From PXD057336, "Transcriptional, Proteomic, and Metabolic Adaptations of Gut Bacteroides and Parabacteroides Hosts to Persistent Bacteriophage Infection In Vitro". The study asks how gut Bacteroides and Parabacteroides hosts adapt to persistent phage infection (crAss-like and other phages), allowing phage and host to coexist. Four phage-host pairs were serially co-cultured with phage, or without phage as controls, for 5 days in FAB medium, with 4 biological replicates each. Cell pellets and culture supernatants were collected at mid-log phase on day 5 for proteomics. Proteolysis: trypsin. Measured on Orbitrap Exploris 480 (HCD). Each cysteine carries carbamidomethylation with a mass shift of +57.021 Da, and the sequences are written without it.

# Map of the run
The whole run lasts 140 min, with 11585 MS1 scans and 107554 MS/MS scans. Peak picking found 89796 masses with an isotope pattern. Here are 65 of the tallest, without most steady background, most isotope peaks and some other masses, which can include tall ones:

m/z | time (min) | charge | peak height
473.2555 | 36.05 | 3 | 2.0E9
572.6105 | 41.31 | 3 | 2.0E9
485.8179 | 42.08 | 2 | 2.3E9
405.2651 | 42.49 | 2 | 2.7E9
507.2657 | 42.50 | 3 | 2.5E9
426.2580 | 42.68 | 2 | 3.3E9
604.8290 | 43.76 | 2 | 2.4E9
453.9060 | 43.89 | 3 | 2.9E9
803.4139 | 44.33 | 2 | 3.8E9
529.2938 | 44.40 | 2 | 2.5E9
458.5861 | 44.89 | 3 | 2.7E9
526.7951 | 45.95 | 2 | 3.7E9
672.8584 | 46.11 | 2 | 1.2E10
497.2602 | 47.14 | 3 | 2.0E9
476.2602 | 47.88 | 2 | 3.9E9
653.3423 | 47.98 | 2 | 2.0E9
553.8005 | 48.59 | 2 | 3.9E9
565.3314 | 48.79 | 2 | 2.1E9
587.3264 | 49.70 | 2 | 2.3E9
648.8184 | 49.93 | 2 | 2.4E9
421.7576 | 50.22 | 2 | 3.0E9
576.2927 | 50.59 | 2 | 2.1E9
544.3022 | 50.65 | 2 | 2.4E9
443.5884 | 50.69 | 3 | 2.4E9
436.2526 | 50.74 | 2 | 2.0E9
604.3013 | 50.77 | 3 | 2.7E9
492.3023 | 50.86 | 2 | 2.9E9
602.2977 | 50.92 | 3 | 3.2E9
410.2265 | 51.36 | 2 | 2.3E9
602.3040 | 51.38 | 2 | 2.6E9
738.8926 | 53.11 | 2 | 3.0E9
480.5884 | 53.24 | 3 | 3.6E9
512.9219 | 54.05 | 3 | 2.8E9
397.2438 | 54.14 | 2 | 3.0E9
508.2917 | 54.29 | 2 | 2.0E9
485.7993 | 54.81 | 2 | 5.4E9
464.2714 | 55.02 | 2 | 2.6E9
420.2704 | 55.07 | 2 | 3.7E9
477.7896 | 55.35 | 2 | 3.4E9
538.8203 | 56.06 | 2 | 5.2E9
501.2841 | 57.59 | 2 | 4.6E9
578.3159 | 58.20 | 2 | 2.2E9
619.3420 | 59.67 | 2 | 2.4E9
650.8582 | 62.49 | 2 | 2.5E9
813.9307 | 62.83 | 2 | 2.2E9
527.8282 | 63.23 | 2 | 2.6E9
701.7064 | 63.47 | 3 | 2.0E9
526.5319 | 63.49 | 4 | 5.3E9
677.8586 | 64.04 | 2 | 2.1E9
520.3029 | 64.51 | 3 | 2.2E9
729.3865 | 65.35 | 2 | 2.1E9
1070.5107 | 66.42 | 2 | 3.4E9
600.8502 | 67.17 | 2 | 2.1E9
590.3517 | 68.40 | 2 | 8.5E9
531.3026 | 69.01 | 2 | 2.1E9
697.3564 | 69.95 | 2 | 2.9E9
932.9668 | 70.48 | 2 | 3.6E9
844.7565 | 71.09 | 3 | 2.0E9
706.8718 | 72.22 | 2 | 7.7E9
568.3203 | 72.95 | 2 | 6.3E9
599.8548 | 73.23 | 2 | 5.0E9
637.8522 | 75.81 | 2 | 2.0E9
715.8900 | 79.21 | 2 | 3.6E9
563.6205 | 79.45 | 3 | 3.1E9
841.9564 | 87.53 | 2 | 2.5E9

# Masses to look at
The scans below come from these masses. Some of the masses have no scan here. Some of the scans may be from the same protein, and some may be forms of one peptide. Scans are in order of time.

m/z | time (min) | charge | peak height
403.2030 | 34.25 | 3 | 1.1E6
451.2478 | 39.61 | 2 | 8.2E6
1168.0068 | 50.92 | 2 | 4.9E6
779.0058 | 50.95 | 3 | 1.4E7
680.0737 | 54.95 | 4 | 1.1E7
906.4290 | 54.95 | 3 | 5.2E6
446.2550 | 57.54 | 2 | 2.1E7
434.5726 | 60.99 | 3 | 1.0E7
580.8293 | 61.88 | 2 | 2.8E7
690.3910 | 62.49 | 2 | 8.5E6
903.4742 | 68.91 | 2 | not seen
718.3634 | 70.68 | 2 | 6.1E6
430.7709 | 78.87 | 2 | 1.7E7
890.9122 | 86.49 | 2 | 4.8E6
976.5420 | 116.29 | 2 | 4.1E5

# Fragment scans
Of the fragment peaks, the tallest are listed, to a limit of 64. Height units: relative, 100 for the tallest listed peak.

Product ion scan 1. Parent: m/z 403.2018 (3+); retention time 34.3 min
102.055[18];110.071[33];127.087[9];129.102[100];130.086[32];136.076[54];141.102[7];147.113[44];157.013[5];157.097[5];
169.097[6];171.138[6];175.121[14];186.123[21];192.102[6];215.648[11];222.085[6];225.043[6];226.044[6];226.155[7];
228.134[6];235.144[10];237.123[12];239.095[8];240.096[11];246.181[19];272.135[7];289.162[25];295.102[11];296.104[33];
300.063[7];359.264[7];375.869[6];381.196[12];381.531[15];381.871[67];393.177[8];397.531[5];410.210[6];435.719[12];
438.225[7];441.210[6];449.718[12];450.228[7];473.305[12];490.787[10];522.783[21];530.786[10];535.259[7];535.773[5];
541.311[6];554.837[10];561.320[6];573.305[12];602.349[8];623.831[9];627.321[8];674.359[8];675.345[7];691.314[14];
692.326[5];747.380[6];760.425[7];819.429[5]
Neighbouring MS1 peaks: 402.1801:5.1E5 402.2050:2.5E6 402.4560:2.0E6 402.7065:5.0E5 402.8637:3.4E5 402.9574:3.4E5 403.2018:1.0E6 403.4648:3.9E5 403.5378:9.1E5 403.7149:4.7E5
First choice: M(+15.99)GDKSAENIVK - 90%
Annotation: 102.06 = immonium E; 129.10 = y1-H2O+; 130.09 = y1-NH3+; 147.11 = y1+; 246.18 = y2+; 359.26 = y3+; 381.87 = p-CH4SO+++; 397.53 = p-NH3+++; 473.31 = y4+; 530.79 = y10++; 602.35 = y5+; 760.43 = y7+

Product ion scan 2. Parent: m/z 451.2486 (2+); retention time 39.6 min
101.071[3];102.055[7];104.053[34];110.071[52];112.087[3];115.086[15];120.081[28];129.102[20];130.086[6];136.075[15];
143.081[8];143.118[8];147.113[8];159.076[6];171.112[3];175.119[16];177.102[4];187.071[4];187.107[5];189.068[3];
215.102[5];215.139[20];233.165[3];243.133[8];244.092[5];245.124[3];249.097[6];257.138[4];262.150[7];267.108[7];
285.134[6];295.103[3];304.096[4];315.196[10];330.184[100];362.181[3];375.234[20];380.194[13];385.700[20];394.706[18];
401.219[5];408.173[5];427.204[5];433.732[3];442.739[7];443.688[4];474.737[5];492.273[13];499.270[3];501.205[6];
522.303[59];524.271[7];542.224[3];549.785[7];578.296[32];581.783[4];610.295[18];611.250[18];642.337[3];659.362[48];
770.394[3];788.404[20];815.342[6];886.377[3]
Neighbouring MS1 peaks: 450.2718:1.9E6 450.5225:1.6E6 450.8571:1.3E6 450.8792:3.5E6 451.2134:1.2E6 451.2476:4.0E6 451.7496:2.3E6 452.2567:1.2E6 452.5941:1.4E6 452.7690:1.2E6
First choice: IEHFISR - 99%
Annotation: 102.06 = immonium E; 110.07 = immonium H; 112.09 = immonium R-NH3; 120.08 = immonium F; 175.12 = y1+; 215.14 = a2+; 243.13 = b2+; 245.12 = y2-NH3+; 249.10 = int EH-H2O; 257.14 = int HF-CO; 262.15 = y2+; 267.11 = int EH; 285.13 = int HF; 330.18 = y5++; 362.18 = b3-H2O+; 375.23 = y3+; 380.19 = b3+; 385.70 = y6-H2O++; 394.71 = y6++; 442.74 = p-NH3++; 522.30 = y4+; 642.34 = y5-NH3+; 659.36 = y5+; 770.39 = y6-H2O+; 788.40 = y6+

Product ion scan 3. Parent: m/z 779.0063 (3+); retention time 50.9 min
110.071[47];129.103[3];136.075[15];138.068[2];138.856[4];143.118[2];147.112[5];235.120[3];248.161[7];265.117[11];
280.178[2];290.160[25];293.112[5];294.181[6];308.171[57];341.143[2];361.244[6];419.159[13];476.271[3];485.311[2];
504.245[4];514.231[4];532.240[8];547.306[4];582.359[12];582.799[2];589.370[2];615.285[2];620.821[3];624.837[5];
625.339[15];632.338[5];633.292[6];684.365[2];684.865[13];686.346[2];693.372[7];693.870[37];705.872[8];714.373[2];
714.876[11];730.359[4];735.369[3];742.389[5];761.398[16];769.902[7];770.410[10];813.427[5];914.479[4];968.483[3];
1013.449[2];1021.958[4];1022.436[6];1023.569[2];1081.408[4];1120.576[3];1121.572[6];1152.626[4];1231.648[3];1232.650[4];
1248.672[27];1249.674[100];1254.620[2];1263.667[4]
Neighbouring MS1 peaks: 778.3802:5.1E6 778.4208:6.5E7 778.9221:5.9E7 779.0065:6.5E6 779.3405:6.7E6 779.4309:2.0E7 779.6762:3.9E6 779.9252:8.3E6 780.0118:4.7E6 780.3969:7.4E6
First choice: YEGEAAHYCPNETACPPQIK - 90%
Annotation: 110.07 = immonium H; 129.10 = y1-H2O+; 136.08 = immonium Y; 147.11 = y1+; 265.12 = a2+; 293.11 = b2+; 341.14 = int PNE; 485.31 = y4+; 582.36 = y5+; 742.39 = y6+; 813.43 = y7+; 914.48 = y8+; 1013.45 = y18-NH3++; 1021.96 = y18++; 1081.41 = b9+; 1254.62 = y11+

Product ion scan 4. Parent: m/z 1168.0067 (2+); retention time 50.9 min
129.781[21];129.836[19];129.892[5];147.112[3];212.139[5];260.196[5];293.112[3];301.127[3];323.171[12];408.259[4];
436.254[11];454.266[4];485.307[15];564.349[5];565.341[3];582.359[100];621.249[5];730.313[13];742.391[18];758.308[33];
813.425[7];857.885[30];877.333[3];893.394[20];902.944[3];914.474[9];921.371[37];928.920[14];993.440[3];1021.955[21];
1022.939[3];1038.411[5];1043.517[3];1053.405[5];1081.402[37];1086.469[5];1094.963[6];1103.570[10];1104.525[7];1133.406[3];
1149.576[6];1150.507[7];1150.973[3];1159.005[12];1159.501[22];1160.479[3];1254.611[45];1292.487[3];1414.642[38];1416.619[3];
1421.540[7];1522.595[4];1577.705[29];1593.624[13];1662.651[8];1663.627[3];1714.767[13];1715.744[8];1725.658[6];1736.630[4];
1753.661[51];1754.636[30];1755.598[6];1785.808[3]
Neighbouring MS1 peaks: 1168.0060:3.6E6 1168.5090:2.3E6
Same neutral mass as scan 3, at another charge and at about the same time. Shared peaks include scan 3's y1+, y4+, y5+, y6+, y7+, y8+, y11+ and y18++.
First choice: YEGEAAHYCPNETACPPQIK - 99%
Annotation: 147.11 = y1+; 260.20 = y2+; 293.11 = b2+; 301.13 = int HY; 323.17 = int PPQ; 436.25 = int PPQI; 485.31 = y4+; 582.36 = y5+; 621.25 = b6+; 730.31 = a7+; 742.39 = y6+; 758.31 = b7+; 813.43 = y7+; 857.89 = y14++; 877.33 = b15++; 914.47 = y8+; 921.37 = b8+; 928.92 = y16++; 993.44 = y17++; 1021.96 = y18++; 1038.41 = b18++; 1043.52 = y9+; 1053.41 = a9+; 1081.40 = b9+; 1086.47 = y19++; 1094.96 = b19++; 1159.01 = p-H2O++; 1159.50 = p-NH3++; 1254.61 = y11+; 1292.49 = b11+; 1414.64 = y12+; 1421.54 = b12+; 1522.60 = b13+; 1577.71 = y13+; 1593.62 = b14+; 1714.77 = y14+; 1725.66 = a15+; 1736.63 = b15-NH3+; 1753.66 = b15+; 1785.81 = y15+

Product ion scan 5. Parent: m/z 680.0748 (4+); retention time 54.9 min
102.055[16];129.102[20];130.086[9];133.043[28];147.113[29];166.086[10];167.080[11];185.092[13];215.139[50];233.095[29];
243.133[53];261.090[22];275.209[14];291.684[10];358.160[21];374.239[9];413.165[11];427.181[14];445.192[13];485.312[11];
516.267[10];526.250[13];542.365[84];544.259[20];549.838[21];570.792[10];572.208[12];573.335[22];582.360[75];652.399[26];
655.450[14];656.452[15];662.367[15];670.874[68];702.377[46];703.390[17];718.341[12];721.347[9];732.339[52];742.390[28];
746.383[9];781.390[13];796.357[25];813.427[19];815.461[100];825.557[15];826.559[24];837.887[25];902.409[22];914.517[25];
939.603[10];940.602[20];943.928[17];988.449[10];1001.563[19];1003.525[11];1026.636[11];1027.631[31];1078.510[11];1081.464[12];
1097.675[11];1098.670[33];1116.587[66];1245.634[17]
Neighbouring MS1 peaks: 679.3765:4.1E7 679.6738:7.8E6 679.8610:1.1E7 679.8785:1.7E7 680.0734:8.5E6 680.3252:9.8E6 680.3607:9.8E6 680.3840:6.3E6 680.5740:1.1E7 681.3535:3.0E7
Relative to scan 4, the neutral mass is about 382.27 Da heavier. Recurring here: that scan's y1+, y4+, y5+, y6+ and y7+. Moved by the same mass: that scan's b6+ to 1003.53 (b9+ here).
First choice: LIRYEGEAAHYCPNETACPPQIK - 90%
Annotation: 102.06 = immonium E; 129.10 = y1-H2O+; 130.09 = y1-NH3+; 133.04 = immonium C(cam); 147.11 = y1+; 291.68 = y5++; 485.31 = y4+; 570.79 = b10++; 582.36 = y5+; 732.34 = b12++; 742.39 = y6+; 813.43 = y7+; 837.89 = b14++; 902.41 = b15++; 943.93 = b16-H2O++; 988.45 = b17++; 1003.53 = b9+
Further peaks fit a co-eluting peptide: EMASNGLIPGIKK, 2+, precursor 679.38. Ions: 261.09 = b2+; 275.21 = y2+; 542.37 = y5+; 655.45 = y6+; 825.56 = y8+; 939.60 = y9+; 1026.64 = y10+

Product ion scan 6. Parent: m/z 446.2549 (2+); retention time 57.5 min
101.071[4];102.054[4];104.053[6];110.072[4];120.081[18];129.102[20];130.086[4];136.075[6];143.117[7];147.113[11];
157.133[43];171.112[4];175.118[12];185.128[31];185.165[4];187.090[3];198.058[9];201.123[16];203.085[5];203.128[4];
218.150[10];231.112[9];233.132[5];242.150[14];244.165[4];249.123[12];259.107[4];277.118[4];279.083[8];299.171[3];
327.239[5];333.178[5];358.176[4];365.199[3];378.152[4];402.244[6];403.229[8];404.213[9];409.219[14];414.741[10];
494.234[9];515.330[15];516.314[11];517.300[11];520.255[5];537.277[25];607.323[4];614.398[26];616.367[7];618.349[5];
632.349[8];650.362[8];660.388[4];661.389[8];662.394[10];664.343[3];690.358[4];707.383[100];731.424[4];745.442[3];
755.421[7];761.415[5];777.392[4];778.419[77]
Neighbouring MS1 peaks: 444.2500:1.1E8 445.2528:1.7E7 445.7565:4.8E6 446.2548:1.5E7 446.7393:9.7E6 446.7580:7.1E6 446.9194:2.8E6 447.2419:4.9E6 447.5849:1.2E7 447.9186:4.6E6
First choice: IAGLQFSR - 99%
Annotation: 101.07 = immonium Q; 120.08 = immonium F; 143.12 = int GL-CO; 157.13 = a2+; 171.11 = int GL; 175.12 = y1+; 185.13 = b2+; 242.15 = b3+; 299.17 = int GLQ; 409.22 = y3+; 520.26 = y4-NH3+; 537.28 = y4+; 632.35 = y5-H2O+; 650.36 = y5+; 690.36 = y6-NH3+; 707.38 = y6+; 778.42 = y7+
Further peaks fit a co-eluting peptide: M(+15.99)MVILNR, 2+, precursor 446.74. Ions: 279.08 = b2+; 378.15 = b3+; 402.24 = y3+; 515.33 = y4+; 614.40 = y5+; 745.44 = y6+

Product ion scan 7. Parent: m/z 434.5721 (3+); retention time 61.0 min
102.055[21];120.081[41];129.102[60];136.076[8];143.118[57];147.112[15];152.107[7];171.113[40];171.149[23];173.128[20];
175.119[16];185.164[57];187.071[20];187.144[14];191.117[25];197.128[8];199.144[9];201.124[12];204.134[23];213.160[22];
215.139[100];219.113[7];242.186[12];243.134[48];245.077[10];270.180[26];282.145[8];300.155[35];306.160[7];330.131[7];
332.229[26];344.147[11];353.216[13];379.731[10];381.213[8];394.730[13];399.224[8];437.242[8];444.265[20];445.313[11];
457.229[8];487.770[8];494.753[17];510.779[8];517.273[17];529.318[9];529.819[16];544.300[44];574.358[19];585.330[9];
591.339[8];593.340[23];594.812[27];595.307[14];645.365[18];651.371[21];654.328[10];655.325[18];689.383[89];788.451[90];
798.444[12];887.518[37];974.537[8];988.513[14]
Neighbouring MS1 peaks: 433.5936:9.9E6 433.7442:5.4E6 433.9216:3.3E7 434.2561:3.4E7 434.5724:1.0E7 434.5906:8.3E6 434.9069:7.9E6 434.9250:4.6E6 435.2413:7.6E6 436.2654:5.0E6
First choice: LTVDDIKNLDR - 99%
Annotation: 175.12 = y1+; 187.14 = a2+; 197.13 = b2-H2O+; 215.14 = b2+; 330.13 = int VDD; 344.15 = int DDI; 379.73 = y6++; 437.24 = y7++; 494.75 = y8++; 517.27 = y4+; 544.30 = y9++; 594.81 = y10++; 645.37 = y5+; 988.51 = y8+
Further peaks fit a co-eluting peptide: LEGLVVDELKGK, 3+, precursor 433.92. Ions: 147.11 = y1+; 204.13 = y2+; 243.13 = b2+; 300.16 = b3+; 332.23 = y3+; 445.31 = y4+; 574.36 = y5+; 689.38 = y6+; 788.45 = y7+; 887.52 = y8+

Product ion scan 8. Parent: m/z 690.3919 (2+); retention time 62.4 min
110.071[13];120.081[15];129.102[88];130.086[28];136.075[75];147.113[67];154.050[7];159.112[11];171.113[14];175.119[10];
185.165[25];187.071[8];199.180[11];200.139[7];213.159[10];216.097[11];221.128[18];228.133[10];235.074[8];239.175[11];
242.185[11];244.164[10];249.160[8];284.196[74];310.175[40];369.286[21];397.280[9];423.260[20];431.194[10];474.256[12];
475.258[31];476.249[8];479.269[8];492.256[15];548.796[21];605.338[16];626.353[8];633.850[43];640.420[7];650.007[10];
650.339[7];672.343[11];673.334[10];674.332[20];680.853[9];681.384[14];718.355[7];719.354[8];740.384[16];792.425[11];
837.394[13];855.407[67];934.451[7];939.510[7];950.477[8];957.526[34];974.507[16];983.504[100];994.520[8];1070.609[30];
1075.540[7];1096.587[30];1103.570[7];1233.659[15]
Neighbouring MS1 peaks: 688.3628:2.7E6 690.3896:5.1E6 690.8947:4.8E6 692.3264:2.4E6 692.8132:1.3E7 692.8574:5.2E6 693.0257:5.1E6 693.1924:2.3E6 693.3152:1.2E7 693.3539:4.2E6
First choice: LGLIKDTTDLYK - 99%
Annotation: 129.10 = y1-H2O+; 130.09 = y1-NH3+; 136.08 = immonium Y; 147.11 = y1+; 171.11 = b2+; 242.19 = int IK; 284.20 = b3+; 310.18 = y2+; 369.29 = a4+; 397.28 = b4+; 423.26 = y3+; 479.27 = b9++; 492.26 = y8++; 548.80 = y9++; 605.34 = y10++; 633.85 = y11++; 681.38 = p-H2O++; 740.38 = y6+; 837.39 = y7-H2O+; 855.41 = y7+; 939.51 = b9-H2O+; 957.53 = b9+; 983.50 = y8+; 1070.61 = b10+; 1096.59 = y9+

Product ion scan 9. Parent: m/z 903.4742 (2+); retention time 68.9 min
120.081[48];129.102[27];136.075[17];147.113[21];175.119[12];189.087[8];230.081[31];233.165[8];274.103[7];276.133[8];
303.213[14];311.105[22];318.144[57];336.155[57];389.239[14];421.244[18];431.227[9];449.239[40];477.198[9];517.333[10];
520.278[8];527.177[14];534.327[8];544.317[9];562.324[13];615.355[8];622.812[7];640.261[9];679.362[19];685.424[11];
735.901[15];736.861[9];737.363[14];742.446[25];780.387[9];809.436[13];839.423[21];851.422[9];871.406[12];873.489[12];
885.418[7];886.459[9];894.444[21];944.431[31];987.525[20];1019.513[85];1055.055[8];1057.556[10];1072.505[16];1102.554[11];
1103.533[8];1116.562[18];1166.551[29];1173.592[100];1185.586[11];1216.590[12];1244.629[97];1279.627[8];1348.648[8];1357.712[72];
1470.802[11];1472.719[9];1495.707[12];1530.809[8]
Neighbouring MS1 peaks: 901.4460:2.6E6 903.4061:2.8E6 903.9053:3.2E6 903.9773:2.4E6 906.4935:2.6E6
First choice: TSFILAGENMGPAKLEK - 99%
Annotation: 120.08 = immonium F; 129.10 = y1-H2O+; 147.11 = y1+; 189.09 = b2+; 318.14 = b3-H2O+; 336.16 = b3+; 389.24 = y3+; 421.24 = a4+; 431.23 = b4-H2O+; 449.24 = b4+; 517.33 = y4+; 534.33 = a5+; 544.32 = b5-H2O+; 562.32 = b5+; 615.36 = b6-H2O+; 622.81 = y12++; 679.36 = y13++; 685.42 = y6+; 735.90 = y14++; 742.45 = y7+; 809.44 = y15++; 873.49 = y8+; 987.53 = y9+; 1116.56 = y10+; 1173.59 = y11+; 1244.63 = y12+; 1357.71 = y13+; 1470.80 = y14+; 1530.81 = b15+

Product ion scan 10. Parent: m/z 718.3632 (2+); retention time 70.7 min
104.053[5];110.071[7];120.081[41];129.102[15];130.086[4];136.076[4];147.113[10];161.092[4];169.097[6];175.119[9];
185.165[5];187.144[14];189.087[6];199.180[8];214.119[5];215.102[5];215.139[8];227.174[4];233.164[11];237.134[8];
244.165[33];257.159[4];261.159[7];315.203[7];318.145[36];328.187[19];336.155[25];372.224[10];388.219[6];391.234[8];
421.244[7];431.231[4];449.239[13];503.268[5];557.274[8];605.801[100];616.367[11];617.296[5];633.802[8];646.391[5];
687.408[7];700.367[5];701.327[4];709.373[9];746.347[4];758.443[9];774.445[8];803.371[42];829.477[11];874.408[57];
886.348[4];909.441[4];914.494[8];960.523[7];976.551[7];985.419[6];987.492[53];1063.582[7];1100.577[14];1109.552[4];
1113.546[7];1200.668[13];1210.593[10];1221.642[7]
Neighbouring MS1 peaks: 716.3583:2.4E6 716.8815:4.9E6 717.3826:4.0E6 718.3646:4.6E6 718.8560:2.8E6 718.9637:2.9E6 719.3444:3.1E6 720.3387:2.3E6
Relative to scan 9, the neutral mass is about 370.22 Da lighter. Shared peaks include scan 9's b2+, b3+, b4+ and y1+. Shifted by that mass: scan 9's y6+ to 315.20 (y3+ here), y7+ to 372.22 (y4+ here), y8+ to 503.27 (y5+ here), y10+ to 746.35 (y7+ here), y11+ to 803.37 (y8+ here).
First choice: TSFILAGENMGPAK - 99%
Annotation: 104.05 = immonium M; 120.08 = immonium F; 129.10 = y1-H2O+; 130.09 = y1-NH3+; 147.11 = y1+; 161.09 = a2+; 169.10 = int PA; 189.09 = b2+; 199.18 = int IL-CO; 227.17 = int IL; 233.16 = int FI-CO; 261.16 = int FI; 315.20 = y3+; 318.15 = b3-H2O+; 336.16 = b3+; 372.22 = y4+; 421.24 = a4+; 431.23 = b4-H2O+; 449.24 = b4+; 503.27 = y5+; 746.35 = y7+; 803.37 = y8+; 874.41 = y9+; 987.49 = y10+; 1100.58 = y11+

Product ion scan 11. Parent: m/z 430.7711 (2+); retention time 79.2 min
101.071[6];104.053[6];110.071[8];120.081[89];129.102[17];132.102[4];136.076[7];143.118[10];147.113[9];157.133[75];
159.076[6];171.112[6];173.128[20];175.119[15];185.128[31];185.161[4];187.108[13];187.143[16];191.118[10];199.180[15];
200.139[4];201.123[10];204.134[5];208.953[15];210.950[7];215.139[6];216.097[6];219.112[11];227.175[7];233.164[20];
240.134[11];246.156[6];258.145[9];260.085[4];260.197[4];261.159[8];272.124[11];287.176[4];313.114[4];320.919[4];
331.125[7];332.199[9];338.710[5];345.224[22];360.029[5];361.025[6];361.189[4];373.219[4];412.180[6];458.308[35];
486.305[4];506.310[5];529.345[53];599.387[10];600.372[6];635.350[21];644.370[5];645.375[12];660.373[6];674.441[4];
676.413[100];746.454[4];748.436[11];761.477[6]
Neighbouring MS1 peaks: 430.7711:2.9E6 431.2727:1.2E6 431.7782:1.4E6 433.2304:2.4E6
First choice: ALFALGIR - 99%
Annotation: 120.08 = immonium F; 143.12 = int LG-CO; 157.13 = a2+; 171.11 = int LG; 175.12 = y1+; 185.13 = b2+; 191.12 = int FA-CO; 219.11 = int FA; 233.16 = int LF-CO; 261.16 = int LF; 332.20 = b3+; 338.71 = y6++; 345.22 = y3+; 458.31 = y4+; 529.35 = y5+; 676.41 = y6+

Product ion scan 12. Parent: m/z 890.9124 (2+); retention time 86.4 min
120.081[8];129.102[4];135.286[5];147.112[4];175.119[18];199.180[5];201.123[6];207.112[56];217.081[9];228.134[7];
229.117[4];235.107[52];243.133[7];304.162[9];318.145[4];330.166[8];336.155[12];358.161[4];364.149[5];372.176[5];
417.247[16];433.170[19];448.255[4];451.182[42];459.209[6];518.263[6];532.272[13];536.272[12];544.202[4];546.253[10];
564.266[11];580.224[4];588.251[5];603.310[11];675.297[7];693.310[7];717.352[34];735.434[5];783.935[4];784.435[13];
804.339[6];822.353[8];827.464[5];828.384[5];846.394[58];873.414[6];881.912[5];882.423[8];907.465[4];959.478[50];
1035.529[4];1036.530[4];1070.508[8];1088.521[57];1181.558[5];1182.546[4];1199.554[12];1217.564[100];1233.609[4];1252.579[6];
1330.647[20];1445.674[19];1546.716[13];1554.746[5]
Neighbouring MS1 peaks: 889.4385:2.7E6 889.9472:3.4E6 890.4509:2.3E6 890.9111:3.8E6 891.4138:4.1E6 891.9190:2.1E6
First choice: SFTDIEELENADLER - 99%
Annotation: 120.08 = immonium F; 175.12 = y1+; 201.12 = int DI-CO; 207.11 = a2+; 217.08 = int TD; 229.12 = int DI; 235.11 = b2+; 243.13 = int IE; 304.16 = y2+; 318.15 = b3-H2O+; 330.17 = int TDI; 336.16 = b3+; 358.16 = int DIE; 364.15 = int FTD; 372.18 = int IEE; 417.25 = y3+; 433.17 = b4-H2O+; 451.18 = b4+; 459.21 = int TDIE; 532.27 = y4+; 536.27 = a5+; 546.25 = b5-H2O+; 564.27 = b5+; 603.31 = y5+; 675.30 = b6-H2O+; 693.31 = b6+; 717.35 = y6+; 804.34 = b7-H2O+; 822.35 = b7+; 828.38 = y7-H2O+; 846.39 = y7+; 881.91 = p-H2O++; 959.48 = y8+; 1070.51 = y9-H2O+; 1088.52 = y9+; 1199.55 = y10-H2O+; 1217.56 = y10+; 1330.65 = y11+; 1445.67 = y12+; 1546.72 = y13+

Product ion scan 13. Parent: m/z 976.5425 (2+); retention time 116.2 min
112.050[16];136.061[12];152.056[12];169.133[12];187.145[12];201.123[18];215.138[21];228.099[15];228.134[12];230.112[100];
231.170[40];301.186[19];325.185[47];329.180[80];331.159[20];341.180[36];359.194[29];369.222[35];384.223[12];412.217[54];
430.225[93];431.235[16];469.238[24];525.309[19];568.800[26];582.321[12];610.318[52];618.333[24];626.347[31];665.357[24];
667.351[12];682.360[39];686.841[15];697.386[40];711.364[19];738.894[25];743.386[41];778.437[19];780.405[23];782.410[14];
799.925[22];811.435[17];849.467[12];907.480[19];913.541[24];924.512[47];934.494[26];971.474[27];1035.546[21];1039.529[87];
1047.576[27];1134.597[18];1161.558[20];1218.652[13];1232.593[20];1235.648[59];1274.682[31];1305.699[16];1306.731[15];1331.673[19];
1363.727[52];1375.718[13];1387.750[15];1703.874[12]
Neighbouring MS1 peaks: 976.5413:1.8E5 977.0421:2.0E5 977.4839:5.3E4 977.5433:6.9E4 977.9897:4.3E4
First choice: TGAVTPVANLDPVQLSGTIV - 99%
Annotation: 187.15 = int TI-CO; 201.12 = int VT; 215.14 = int TI; 228.13 = int NL; 230.11 = b3+; 231.17 = y2+; 301.19 = a4+; 325.19 = int PVQ; 329.18 = b4+; 359.19 = int LSGT; 412.22 = b5-H2O+; 430.23 = b5+; 582.32 = int PVQLSG; 610.32 = int PVANLD; 626.35 = b7+; 697.39 = b8+; 811.44 = b9+; 907.48 = b10-NH3+; 913.54 = y9+; 924.51 = b10+; 1039.53 = b11+; 1218.65 = b13-NH3+; 1235.65 = b13+; 1363.73 = b14+; 1703.87 = b18-H2O+

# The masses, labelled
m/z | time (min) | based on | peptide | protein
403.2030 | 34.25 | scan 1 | M(+15.99)GDKSAENIVK | ligA
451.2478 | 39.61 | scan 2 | IEHFISR | ligA
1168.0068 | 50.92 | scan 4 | YEGEAAHYCPNETACPPQIK | ligA
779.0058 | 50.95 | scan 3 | YEGEAAHYCPNETACPPQIK | ligA
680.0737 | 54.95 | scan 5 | LIRYEGEAAHYCPNETACPPQIK | ligA
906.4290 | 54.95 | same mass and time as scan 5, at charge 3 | LIRYEGEAAHYCPNETACPPQIK | ligA
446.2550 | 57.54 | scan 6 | IAGLQFSR | ligA
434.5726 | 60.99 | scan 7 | LTVDDIKNLDR | ligA
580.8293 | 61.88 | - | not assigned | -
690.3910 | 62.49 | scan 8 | LGLIKDTTDLYK | ligA
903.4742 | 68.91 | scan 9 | TSFILAGENMGPAKLEK | ligA
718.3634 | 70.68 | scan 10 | TSFILAGENMGPAK | ligA
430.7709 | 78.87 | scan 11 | ALFALGIR | ligA
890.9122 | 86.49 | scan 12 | SFTDIEELENADLER | ligA
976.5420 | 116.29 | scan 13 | TGAVTPVANLDPVQLSGTIV | ligA

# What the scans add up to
- Scans 1, 2, 3, 4, 5, 6, 7, 8, 9, 10, 11, 12 and 13: 12 peptides of DNA ligase (ligA, A0AAQ0LPU5, Bacteroides intestinalis). These scans cover residues 328-347, 410-432, 435-441, 460-493, 506-513, 526-540, 573-580 and 630-646 of its 665 residues.